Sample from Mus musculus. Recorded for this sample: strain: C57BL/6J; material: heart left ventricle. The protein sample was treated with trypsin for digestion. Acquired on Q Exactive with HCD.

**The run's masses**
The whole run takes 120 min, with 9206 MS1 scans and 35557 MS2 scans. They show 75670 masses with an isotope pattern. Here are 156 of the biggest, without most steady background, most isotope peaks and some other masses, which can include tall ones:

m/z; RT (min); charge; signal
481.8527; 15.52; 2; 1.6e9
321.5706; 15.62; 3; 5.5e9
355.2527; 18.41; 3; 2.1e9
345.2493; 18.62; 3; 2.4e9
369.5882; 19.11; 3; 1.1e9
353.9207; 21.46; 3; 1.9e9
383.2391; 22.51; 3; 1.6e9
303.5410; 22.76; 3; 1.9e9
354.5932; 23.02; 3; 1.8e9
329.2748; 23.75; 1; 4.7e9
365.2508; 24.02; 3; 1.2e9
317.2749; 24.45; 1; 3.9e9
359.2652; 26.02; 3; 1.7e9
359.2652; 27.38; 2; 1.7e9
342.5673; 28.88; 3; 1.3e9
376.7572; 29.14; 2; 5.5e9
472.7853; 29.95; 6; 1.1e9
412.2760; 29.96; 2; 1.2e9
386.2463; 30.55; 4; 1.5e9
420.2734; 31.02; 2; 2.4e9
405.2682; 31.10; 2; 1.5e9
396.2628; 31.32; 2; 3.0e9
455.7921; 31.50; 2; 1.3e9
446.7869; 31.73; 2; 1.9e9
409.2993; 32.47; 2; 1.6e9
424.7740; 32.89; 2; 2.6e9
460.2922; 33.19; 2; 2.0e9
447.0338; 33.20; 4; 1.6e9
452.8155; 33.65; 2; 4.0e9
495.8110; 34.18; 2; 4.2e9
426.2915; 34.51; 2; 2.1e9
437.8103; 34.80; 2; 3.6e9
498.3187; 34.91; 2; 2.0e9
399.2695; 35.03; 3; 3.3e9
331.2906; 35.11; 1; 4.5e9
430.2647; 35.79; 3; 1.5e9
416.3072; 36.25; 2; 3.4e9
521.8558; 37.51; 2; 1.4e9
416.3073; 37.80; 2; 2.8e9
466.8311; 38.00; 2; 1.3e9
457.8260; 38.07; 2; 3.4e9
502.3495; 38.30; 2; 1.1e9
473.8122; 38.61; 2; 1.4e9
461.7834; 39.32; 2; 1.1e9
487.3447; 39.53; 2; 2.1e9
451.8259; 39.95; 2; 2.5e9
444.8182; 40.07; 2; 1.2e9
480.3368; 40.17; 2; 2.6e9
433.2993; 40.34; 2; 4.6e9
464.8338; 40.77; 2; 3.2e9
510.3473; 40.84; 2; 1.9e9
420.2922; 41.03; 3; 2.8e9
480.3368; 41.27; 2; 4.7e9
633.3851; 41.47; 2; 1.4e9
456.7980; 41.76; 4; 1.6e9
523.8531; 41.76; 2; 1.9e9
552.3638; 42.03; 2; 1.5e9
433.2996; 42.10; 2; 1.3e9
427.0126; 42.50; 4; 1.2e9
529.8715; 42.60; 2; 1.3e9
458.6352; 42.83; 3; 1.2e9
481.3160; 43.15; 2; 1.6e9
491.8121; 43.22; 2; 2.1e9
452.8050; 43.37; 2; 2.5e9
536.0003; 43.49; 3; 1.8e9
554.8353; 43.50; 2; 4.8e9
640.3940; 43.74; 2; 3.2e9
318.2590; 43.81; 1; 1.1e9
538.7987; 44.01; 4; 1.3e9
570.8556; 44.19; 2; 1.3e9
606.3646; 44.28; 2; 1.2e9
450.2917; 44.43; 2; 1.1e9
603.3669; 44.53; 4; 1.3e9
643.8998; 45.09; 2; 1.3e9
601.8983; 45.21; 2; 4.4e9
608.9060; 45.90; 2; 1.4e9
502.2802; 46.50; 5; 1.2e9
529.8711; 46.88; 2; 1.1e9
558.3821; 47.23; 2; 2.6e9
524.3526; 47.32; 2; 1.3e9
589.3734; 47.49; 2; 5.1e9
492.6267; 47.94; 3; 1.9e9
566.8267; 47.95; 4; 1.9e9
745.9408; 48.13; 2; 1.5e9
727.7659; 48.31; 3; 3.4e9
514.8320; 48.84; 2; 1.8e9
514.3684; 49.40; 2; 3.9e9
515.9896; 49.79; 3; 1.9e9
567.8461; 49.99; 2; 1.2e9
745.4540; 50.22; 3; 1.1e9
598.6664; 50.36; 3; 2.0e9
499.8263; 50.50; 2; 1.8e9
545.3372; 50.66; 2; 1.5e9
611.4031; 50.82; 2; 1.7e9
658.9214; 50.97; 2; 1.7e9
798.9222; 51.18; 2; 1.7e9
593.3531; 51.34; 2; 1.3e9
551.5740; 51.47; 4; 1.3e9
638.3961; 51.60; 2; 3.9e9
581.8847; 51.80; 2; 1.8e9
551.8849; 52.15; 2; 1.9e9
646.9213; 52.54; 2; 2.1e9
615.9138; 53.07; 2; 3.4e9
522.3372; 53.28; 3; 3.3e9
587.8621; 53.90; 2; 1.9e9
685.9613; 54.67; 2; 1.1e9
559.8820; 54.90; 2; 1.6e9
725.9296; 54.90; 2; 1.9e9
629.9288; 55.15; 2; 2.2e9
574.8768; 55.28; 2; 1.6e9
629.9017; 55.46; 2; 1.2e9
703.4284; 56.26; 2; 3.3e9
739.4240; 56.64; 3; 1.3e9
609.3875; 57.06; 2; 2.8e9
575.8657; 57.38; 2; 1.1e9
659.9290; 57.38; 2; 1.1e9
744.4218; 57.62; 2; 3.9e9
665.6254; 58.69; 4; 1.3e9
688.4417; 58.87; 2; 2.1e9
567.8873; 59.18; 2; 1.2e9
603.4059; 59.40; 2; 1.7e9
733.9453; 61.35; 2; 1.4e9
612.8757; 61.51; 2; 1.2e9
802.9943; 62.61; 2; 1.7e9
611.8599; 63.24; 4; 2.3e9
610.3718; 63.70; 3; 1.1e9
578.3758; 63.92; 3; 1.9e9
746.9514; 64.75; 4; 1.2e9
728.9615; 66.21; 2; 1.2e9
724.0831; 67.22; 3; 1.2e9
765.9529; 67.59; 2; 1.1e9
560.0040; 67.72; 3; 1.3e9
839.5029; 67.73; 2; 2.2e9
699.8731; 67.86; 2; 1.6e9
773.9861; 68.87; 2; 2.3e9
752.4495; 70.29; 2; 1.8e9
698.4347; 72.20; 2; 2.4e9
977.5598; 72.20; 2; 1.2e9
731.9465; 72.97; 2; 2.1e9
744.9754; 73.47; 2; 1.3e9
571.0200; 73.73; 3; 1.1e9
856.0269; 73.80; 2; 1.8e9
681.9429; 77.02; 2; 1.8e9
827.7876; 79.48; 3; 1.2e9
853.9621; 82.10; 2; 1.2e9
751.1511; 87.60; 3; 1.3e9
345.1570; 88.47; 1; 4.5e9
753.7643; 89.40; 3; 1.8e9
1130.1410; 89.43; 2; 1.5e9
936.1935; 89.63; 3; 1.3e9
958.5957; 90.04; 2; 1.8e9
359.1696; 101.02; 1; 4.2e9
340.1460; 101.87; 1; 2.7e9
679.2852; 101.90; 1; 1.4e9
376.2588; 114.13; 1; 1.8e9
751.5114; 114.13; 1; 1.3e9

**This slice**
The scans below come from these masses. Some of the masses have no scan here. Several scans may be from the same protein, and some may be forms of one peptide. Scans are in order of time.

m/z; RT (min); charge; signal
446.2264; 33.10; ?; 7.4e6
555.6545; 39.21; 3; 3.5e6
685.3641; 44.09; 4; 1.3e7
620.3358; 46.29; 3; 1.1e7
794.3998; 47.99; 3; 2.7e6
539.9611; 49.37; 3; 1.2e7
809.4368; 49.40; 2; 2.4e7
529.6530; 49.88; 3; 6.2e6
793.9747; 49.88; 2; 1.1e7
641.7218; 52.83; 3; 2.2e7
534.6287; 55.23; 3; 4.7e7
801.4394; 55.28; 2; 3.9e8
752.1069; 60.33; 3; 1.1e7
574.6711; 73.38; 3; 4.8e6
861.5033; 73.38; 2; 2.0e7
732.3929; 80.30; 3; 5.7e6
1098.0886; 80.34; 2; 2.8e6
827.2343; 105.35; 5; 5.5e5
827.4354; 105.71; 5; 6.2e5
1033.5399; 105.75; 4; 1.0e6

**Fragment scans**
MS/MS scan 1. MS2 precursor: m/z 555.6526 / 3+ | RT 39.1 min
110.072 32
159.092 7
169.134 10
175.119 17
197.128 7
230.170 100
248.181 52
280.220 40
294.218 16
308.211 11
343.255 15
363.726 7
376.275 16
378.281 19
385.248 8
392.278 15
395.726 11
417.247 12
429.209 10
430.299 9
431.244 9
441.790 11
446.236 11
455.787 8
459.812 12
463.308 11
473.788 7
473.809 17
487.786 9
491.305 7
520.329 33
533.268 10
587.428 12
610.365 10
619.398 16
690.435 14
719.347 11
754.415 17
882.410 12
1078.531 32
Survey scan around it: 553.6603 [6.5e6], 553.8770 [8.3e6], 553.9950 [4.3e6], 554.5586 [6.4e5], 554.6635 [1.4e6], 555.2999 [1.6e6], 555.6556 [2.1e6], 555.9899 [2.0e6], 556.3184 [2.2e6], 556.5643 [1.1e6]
Best hit: [+229.1629]-K[+229.1629]PVYWSPSSR [very high]
Annotated peaks: 175.119 = y1 | 446.236 = y4 | 533.268 = y5 | 719.347 = y6 | 882.410 = y7 | 1078.531 = y9 | 587.428 = b1 | 294.218 = b1++ | 392.278 = b3++ | 473.809 = b4++ | 610.365 = b6++ | 429.209 = y4-NH3 | 159.092 = imm. W | 230.170 = intact tag

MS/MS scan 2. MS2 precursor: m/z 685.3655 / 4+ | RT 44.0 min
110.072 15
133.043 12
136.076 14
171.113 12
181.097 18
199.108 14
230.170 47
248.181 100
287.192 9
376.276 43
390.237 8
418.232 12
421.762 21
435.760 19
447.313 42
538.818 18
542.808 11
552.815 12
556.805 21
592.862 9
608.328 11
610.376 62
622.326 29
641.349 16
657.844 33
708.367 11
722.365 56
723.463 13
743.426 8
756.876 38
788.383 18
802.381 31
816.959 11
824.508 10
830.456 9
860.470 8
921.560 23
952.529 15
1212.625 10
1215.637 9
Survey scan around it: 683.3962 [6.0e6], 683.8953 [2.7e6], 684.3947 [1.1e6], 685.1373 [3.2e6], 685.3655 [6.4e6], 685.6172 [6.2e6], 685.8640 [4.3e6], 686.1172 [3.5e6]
Best hit: [+229.1629]-K[+229.1629]HNNC[+57.0215]MAEC[+57.0215]LTPTIYAK[+229.1629] [very high]
Annotated peaks: 376.276 = y1 | 447.313 = y2 | 610.376 = y3 | 723.463 = y4 | 824.508 = y5 | 921.560 = y6 | 556.805 = b5++ | 622.326 = b6++ | 657.844 = b7++ | 722.365 = b8++ | 802.381 = b9++ | 171.113 = internal TP-CO | 181.097 = internal TP-H2O | 199.108 = internal TP | 110.072 = imm. H | 133.043 = imm. C(cam) | 136.076 = imm. Y | 230.170 = intact tag

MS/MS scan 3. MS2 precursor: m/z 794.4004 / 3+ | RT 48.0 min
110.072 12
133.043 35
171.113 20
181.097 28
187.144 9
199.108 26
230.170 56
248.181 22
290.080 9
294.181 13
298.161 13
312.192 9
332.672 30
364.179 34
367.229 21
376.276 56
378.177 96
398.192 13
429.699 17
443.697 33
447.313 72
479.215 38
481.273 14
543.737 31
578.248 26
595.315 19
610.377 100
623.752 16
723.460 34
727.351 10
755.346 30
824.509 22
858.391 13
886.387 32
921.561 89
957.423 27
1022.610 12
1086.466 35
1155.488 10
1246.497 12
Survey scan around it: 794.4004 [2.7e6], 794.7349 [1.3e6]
Relative to scan 2, this peptide measures about 357.25 Da lighter. Shared peaks include that scan's y1, y2, y3, y4, y5 and y6. Moved by the same mass, divided by the ion's charge: scan 2's b5++ to 378.177 (b4++ here), b6++ to 443.697 (b5++ here), b7++ to 479.215 (b6++ here), b8++ to 543.737 (b7++ here), b9++ to 623.752 (b8++ here).
Best hit: [+229.1629]-HNNC[+57.0215]MAEC[+57.0215]LTPTIYAK[+229.1629] [very high]
Annotated peaks: 376.276 = y1 | 447.313 = y2 | 610.377 = y3 | 723.460 = y4 | 824.509 = y5 | 921.561 = y6 | 1022.610 = y7 | 367.229 = b1 | 481.273 = b2 | 595.315 = b3 | 298.161 = b3++ | 755.346 = b4 | 378.177 = b4++ | 886.387 = b5 | 443.697 = b5++ | 957.423 = b6 | 479.215 = b6++ | 1086.466 = b7 | 543.737 = b7++ | 1246.497 = b8 | 623.752 = b8++ | 727.351 = a4 | 858.391 = a5 | 171.113 = internal TP-CO | 181.097 = internal TP-H2O | 199.108 = internal TP | 290.080 = internal EC[+57.0215] | 294.181 = internal LTP-H2O | 312.192 = internal LTP | 110.072 = imm. H | 133.043 = imm. C(cam) | 230.170 = intact tag

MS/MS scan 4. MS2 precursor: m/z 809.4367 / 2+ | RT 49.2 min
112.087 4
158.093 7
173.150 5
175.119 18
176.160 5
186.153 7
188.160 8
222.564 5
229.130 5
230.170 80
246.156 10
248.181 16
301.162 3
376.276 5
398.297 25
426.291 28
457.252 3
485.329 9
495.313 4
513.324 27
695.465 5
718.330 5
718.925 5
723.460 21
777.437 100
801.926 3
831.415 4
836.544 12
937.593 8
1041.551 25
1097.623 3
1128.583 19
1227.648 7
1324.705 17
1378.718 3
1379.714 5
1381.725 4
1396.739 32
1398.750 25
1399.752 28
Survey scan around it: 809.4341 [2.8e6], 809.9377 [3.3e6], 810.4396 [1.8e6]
Best hit: [+229.1629]-PVSPLLTC[+57.0215]AGM[+15.9949]AR [very high]
Annotated peaks: 175.119 = y1 | 246.156 = y2 | 426.291 = b2 | 513.324 = b3 | 723.460 = b5 | 836.544 = b6 | 937.593 = b7 | 1097.623 = b8 | 158.093 = y1-NH3 | 229.130 = y2-NH3 | 457.252 = y5-CH4SO | 718.330 = y7-CH4SO | 831.415 = y8-CH4SO | 1041.551 = y10-CH4SO | 1128.583 = y11-CH4SO | 1227.648 = y12-CH4SO | 495.313 = b3-H2O | 398.297 = a2 | 485.329 = a3 | 695.465 = a5 | 777.437 = p-CH4SO++ | 112.087 = imm. R-NH3 | 230.170 = intact tag

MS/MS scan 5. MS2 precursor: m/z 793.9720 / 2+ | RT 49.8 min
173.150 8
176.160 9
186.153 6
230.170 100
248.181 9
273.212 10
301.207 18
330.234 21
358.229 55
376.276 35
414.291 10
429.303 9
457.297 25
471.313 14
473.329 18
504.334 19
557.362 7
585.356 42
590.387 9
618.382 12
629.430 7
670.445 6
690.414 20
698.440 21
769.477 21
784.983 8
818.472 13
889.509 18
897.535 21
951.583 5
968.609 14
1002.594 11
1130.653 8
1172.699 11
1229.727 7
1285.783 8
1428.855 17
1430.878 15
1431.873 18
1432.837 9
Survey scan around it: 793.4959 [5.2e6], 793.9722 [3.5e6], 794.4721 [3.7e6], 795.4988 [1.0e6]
Best hit: [+229.1629]-QVQLAQWQK[+229.1629] [very high]
Annotated peaks: 376.276 = y1 | 504.334 = y2 | 690.414 = y3 | 818.472 = y4 | 889.509 = y5 | 1002.594 = y6 | 1130.653 = y7 | 1229.727 = y8 | 358.229 = b1 | 457.297 = b2 | 585.356 = b3 | 698.440 = b4 | 769.477 = b5 | 897.535 = b6 | 330.234 = a1 | 429.303 = a2 | 557.362 = a3 | 670.445 = a4 | 230.170 = intact tag

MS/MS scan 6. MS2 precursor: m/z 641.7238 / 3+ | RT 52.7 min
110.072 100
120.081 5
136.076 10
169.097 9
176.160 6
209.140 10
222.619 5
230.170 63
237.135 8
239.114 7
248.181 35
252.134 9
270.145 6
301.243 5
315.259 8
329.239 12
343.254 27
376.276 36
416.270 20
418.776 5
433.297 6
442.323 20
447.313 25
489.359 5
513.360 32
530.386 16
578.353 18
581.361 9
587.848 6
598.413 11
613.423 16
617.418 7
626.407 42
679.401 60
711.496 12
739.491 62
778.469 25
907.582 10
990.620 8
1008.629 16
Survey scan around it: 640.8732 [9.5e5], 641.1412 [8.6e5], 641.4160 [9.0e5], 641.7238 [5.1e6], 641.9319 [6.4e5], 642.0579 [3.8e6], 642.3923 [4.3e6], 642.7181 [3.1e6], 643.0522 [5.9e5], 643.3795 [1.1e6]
Best hit: [+229.1629]-VSPLLPATHVTMAK[+229.1629] [very high]
Annotated peaks: 376.276 = y1 | 447.313 = y2 | 578.353 = y3 | 679.401 = y4 | 778.469 = y5 | 329.239 = b1 | 416.270 = b2 | 626.407 = b4 | 739.491 = b5 | 907.582 = b7 | 1008.629 = b8 | 990.620 = b8-H2O | 301.243 = a1 | 598.413 = a4 | 711.496 = a5 | 169.097 = internal PA | 209.140 = internal HV-CO | 237.135 = internal HV | 239.114 = internal TH | 252.134 = internal PAT-H2O | 270.145 = internal PAT | 110.072 = imm. H | 230.170 = intact tag

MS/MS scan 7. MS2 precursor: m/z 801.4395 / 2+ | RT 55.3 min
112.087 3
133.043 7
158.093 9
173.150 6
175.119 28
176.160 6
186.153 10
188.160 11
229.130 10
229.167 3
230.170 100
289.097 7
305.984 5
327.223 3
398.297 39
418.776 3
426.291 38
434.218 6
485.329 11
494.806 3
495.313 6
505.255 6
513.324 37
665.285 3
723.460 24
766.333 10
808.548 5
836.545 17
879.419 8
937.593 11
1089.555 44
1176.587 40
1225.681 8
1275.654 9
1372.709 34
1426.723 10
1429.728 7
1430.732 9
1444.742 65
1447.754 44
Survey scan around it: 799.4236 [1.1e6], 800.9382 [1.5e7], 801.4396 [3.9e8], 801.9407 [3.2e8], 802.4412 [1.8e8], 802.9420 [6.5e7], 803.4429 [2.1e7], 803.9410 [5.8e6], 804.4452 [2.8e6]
Against scan 4, the neutral mass is about 15.99 Da lighter. The peaks in common include scan 4's b2, b3, b5, b6, b7 and y1.
Best hit: [+229.1629]-PVSPLLTC[+57.0215]AGMAR [very high]
Annotated peaks: 175.119 = y1 | 434.218 = y4 | 505.255 = y5 | 665.285 = y6 | 766.333 = y7 | 879.419 = y8 | 1089.555 = y10 | 1176.587 = y11 | 1275.654 = y12 | 327.223 = b1 | 426.291 = b2 | 513.324 = b3 | 723.460 = b5 | 836.545 = b6 | 937.593 = b7 | 1225.681 = b10 | 158.093 = y1-NH3 | 229.130 = y2-NH3 | 495.313 = b3-H2O | 398.297 = a2 | 485.329 = a3 | 808.548 = a6 | 289.097 = internal C[+57.0215]AG | 112.087 = imm. R-NH3 | 133.043 = imm. C(cam) | 230.170 = intact tag

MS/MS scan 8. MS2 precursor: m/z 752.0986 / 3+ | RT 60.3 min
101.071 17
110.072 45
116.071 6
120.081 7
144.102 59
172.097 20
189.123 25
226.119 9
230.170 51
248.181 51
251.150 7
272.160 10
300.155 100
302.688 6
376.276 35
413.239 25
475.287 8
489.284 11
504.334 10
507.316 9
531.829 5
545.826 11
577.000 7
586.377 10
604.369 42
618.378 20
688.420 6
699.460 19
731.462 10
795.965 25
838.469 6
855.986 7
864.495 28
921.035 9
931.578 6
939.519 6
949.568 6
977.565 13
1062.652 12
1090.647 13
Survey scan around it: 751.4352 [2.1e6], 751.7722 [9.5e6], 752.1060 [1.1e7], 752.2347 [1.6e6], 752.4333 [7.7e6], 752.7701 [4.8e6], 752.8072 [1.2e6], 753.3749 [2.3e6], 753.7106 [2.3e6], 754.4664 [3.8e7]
Best hit: [+229.1629]-YRDTVLLPQTSFPMK[+229.1629] [high]
Annotated peaks: 376.276 = y1 | 507.316 = y2 | 604.369 = y3 | 302.688 = y3++ | 838.469 = y5 | 939.519 = y6 | 795.965 = y12++ | 977.565 = b6 | 489.284 = b6++ | 1090.647 = b7 | 545.826 = b7++ | 949.568 = a6 | 1062.652 = a7 | 101.071 = imm. Q | 120.081 = imm. F | 230.170 = intact tag

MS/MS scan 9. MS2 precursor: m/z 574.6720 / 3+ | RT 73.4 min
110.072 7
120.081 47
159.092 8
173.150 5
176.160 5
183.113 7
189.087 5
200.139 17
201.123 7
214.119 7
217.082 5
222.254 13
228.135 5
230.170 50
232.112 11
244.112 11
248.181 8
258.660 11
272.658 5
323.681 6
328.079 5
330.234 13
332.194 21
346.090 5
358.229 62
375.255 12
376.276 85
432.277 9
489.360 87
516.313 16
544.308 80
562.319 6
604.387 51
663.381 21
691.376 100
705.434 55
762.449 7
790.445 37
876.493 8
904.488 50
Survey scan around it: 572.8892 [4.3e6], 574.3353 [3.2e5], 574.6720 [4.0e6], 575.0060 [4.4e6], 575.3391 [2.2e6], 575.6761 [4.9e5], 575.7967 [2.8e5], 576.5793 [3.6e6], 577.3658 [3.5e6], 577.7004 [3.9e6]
Best hit: [+229.1629]-QWFVNITDIK[+229.1629] [very high]
Annotated peaks: 376.276 = y1 | 489.360 = y2 | 604.387 = y3 | 705.434 = y4 | 516.313 = y7++ | 358.229 = b1 | 544.308 = b2 | 691.376 = b3 | 790.445 = b4 | 904.488 = b5 | 330.234 = a1 | 663.381 = a3 | 762.449 = a4 | 876.493 = a5 | 189.087 = internal TD-CO | 200.139 = internal NI-CO | 214.119 = internal VN | 217.082 = internal TD | 228.135 = internal NI | 120.081 = imm. F | 159.092 = imm. W | 230.170 = intact tag

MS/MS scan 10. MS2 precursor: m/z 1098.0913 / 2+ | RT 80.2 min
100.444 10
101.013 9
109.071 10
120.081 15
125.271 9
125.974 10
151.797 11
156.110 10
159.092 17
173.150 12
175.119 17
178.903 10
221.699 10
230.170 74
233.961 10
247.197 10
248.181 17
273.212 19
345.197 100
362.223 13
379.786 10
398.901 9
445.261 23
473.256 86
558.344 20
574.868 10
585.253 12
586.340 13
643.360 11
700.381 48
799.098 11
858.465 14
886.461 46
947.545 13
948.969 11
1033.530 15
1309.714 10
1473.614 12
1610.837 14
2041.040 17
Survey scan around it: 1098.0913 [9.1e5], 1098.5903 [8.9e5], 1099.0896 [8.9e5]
Best hit: [+229.1629]-DQLGGWFQSSLLTSVATR [very high]
Annotated peaks: 175.119 = y1 | 947.545 = y9 | 1309.714 = y12 | 345.197 = b1 | 473.256 = b2 | 586.340 = b3 | 643.360 = b4 | 700.381 = b5 | 886.461 = b6 | 1033.530 = b7 | 445.261 = a2 | 558.344 = a3 | 858.465 = a6 | 120.081 = imm. F | 159.092 = imm. W | 230.170 = intact tag

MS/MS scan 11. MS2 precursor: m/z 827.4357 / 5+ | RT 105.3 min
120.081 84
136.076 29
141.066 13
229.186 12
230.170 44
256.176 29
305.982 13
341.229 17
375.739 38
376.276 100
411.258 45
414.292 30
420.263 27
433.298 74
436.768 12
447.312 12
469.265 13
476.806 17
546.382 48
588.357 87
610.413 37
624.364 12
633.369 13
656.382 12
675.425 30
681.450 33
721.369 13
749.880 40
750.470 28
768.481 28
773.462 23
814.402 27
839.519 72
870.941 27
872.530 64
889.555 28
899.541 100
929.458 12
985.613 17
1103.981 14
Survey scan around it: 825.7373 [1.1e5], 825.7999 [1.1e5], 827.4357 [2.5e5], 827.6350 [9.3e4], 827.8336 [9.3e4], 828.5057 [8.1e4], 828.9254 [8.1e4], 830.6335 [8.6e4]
Best hit: [+229.1629]-IAPVASALETTFDVVAAFSGVDLEGGTC[+57.0215]SHPLTPDK[+229.1629] with an M+2 precursor [high]
Annotated peaks: 376.276 = y1 | 588.357 = y3 | 899.541 = y6 | 721.369 = y11++ | 749.880 = y12++ | 814.402 = y13++ | 870.941 = y14++ | 414.292 = b2 | 610.413 = b4 | 681.450 = b5 | 768.481 = b6 | 839.519 = b7 | 750.470 = b6-H2O | 120.081 = imm. F | 230.170 = intact tag

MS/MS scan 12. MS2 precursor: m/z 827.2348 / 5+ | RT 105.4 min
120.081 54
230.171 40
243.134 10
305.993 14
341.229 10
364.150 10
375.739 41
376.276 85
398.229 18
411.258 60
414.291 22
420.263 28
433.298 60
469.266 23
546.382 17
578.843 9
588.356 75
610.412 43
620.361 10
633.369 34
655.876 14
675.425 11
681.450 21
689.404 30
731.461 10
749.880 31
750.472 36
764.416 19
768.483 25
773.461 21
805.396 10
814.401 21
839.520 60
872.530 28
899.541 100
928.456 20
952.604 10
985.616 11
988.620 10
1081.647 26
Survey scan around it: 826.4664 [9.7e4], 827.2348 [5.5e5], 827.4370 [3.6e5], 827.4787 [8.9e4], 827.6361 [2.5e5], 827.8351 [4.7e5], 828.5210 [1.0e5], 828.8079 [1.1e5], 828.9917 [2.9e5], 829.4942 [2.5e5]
Best hit: [+229.1629]-IAPVASALETTFDVVAAFSGVDLEGGTC[+57.0215]SHPLTPDK[+229.1629] with an M+1 precursor [high]
Annotated peaks: 376.276 = y1 | 588.356 = y3 | 689.404 = y4 | 899.541 = y6 | 749.880 = y12++ | 814.401 = y13++ | 928.456 = y15++ | 414.291 = b2 | 610.412 = b4 | 681.450 = b5 | 768.483 = b6 | 839.520 = b7 | 952.604 = b8 | 1081.647 = b9 | 805.396 = y13-H2O++ | 750.472 = b6-H2O | 243.134 = internal LE | 364.150 = internal TFD | 120.081 = imm. F | 230.171 = intact tag

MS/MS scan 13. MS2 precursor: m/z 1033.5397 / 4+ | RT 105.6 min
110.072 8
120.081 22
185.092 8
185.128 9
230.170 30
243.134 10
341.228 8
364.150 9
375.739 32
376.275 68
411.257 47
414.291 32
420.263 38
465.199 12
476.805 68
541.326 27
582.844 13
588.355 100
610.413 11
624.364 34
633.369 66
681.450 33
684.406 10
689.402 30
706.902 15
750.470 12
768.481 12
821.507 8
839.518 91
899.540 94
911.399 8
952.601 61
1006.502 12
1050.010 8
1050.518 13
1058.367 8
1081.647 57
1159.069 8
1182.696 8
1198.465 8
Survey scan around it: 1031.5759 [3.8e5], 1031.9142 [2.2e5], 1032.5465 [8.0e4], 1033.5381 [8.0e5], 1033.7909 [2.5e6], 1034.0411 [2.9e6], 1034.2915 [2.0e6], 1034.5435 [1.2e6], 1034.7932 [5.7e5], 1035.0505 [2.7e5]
Best hit: [+229.1629]-IAPVASALETTFDVVAAFSGVDLEGGTC[+57.0215]SHPLTPDK[+229.1629] [high]
Annotated peaks: 376.275 = y1 | 588.355 = y3 | 689.402 = y4 | 899.540 = y6 | 1006.502 = y17++ | 1050.010 = y18++ | 1159.069 = y20++ | 414.291 = b2 | 610.413 = b4 | 681.450 = b5 | 768.481 = b6 | 839.518 = b7 | 952.601 = b8 | 1081.647 = b9 | 1182.696 = b10 | 750.470 = b6-H2O | 821.507 = b7-H2O | 185.128 = internal AL | 243.134 = internal LE | 364.150 = internal TFD | 465.199 = internal TTFD | 110.072 = imm. H | 120.081 = imm. F | 230.170 = intact tag | 1050.518 = y18++ iso1

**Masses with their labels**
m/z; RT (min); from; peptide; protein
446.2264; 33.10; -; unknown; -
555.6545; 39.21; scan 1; [+229.1629]-K[+229.1629]PVYWSPSSR; Iars2
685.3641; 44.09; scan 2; [+229.1629]-K[+229.1629]HNNC[+57.0215]MAEC[+57.0215]LTPTIYAK[+229.1629]; Ckmt2
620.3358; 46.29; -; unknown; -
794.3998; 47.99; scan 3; [+229.1629]-HNNC[+57.0215]MAEC[+57.0215]LTPTIYAK[+229.1629]; Ckmt2
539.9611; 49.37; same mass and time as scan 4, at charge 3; [+229.1629]-PVSPLLTC[+57.0215]AGM[+15.9949]AR; Ckmt2
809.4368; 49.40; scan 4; [+229.1629]-PVSPLLTC[+57.0215]AGM[+15.9949]AR; Ckmt2
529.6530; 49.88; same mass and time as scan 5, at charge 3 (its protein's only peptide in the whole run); [+229.1629]-QVQLAQWQK[+229.1629]; Coa3 (rests on one peptide)
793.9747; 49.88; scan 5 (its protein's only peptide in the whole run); [+229.1629]-QVQLAQWQK[+229.1629]; Coa3 (rests on one peptide)
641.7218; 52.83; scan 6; [+229.1629]-VSPLLPATHVTMAK[+229.1629]; Iars2
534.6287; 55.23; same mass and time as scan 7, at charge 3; [+229.1629]-PVSPLLTC[+57.0215]AGMAR; Ckmt2
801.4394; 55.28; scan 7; [+229.1629]-PVSPLLTC[+57.0215]AGMAR; Ckmt2
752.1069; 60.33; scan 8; [+229.1629]-YRDTVLLPQTSFPMK[+229.1629]; Iars2
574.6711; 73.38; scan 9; [+229.1629]-QWFVNITDIK[+229.1629]; Iars2
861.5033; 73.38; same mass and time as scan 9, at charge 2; [+229.1629]-QWFVNITDIK[+229.1629]; Iars2
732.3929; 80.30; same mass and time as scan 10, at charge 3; [+229.1629]-DQLGGWFQSSLLTSVATR; Iars2
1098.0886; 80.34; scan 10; [+229.1629]-DQLGGWFQSSLLTSVATR; Iars2
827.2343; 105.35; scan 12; [+229.1629]-IAPVASALETTFDVVAAFSGVDLEGGTC[+57.0215]SHPLTPDK[+229.1629] with an M+1 precursor; Iars2
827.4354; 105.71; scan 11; [+229.1629]-IAPVASALETTFDVVAAFSGVDLEGGTC[+57.0215]SHPLTPDK[+229.1629] with an M+2 precursor; Iars2
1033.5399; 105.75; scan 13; [+229.1629]-IAPVASALETTFDVVAAFSGVDLEGGTC[+57.0215]SHPLTPDK[+229.1629]; Iars2

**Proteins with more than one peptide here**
- Scans 1, 6, 8, 9, 10, 11, 12 and 13: 6 peptides of Isoleucine--tRNA ligase, mitochondrial (Iars2, Q8BIJ6). These scans cover residues 60-74, 241-250, 337-386, 480-489 and 626-643 of its 1012 residues.
- Scans 2, 3, 4 and 7: 3 peptides of Creatine kinase S-type, mitochondrial (Ckmt2, Q6P8J7). These scans cover residues 59-75 and 231-243 of its 419 residues.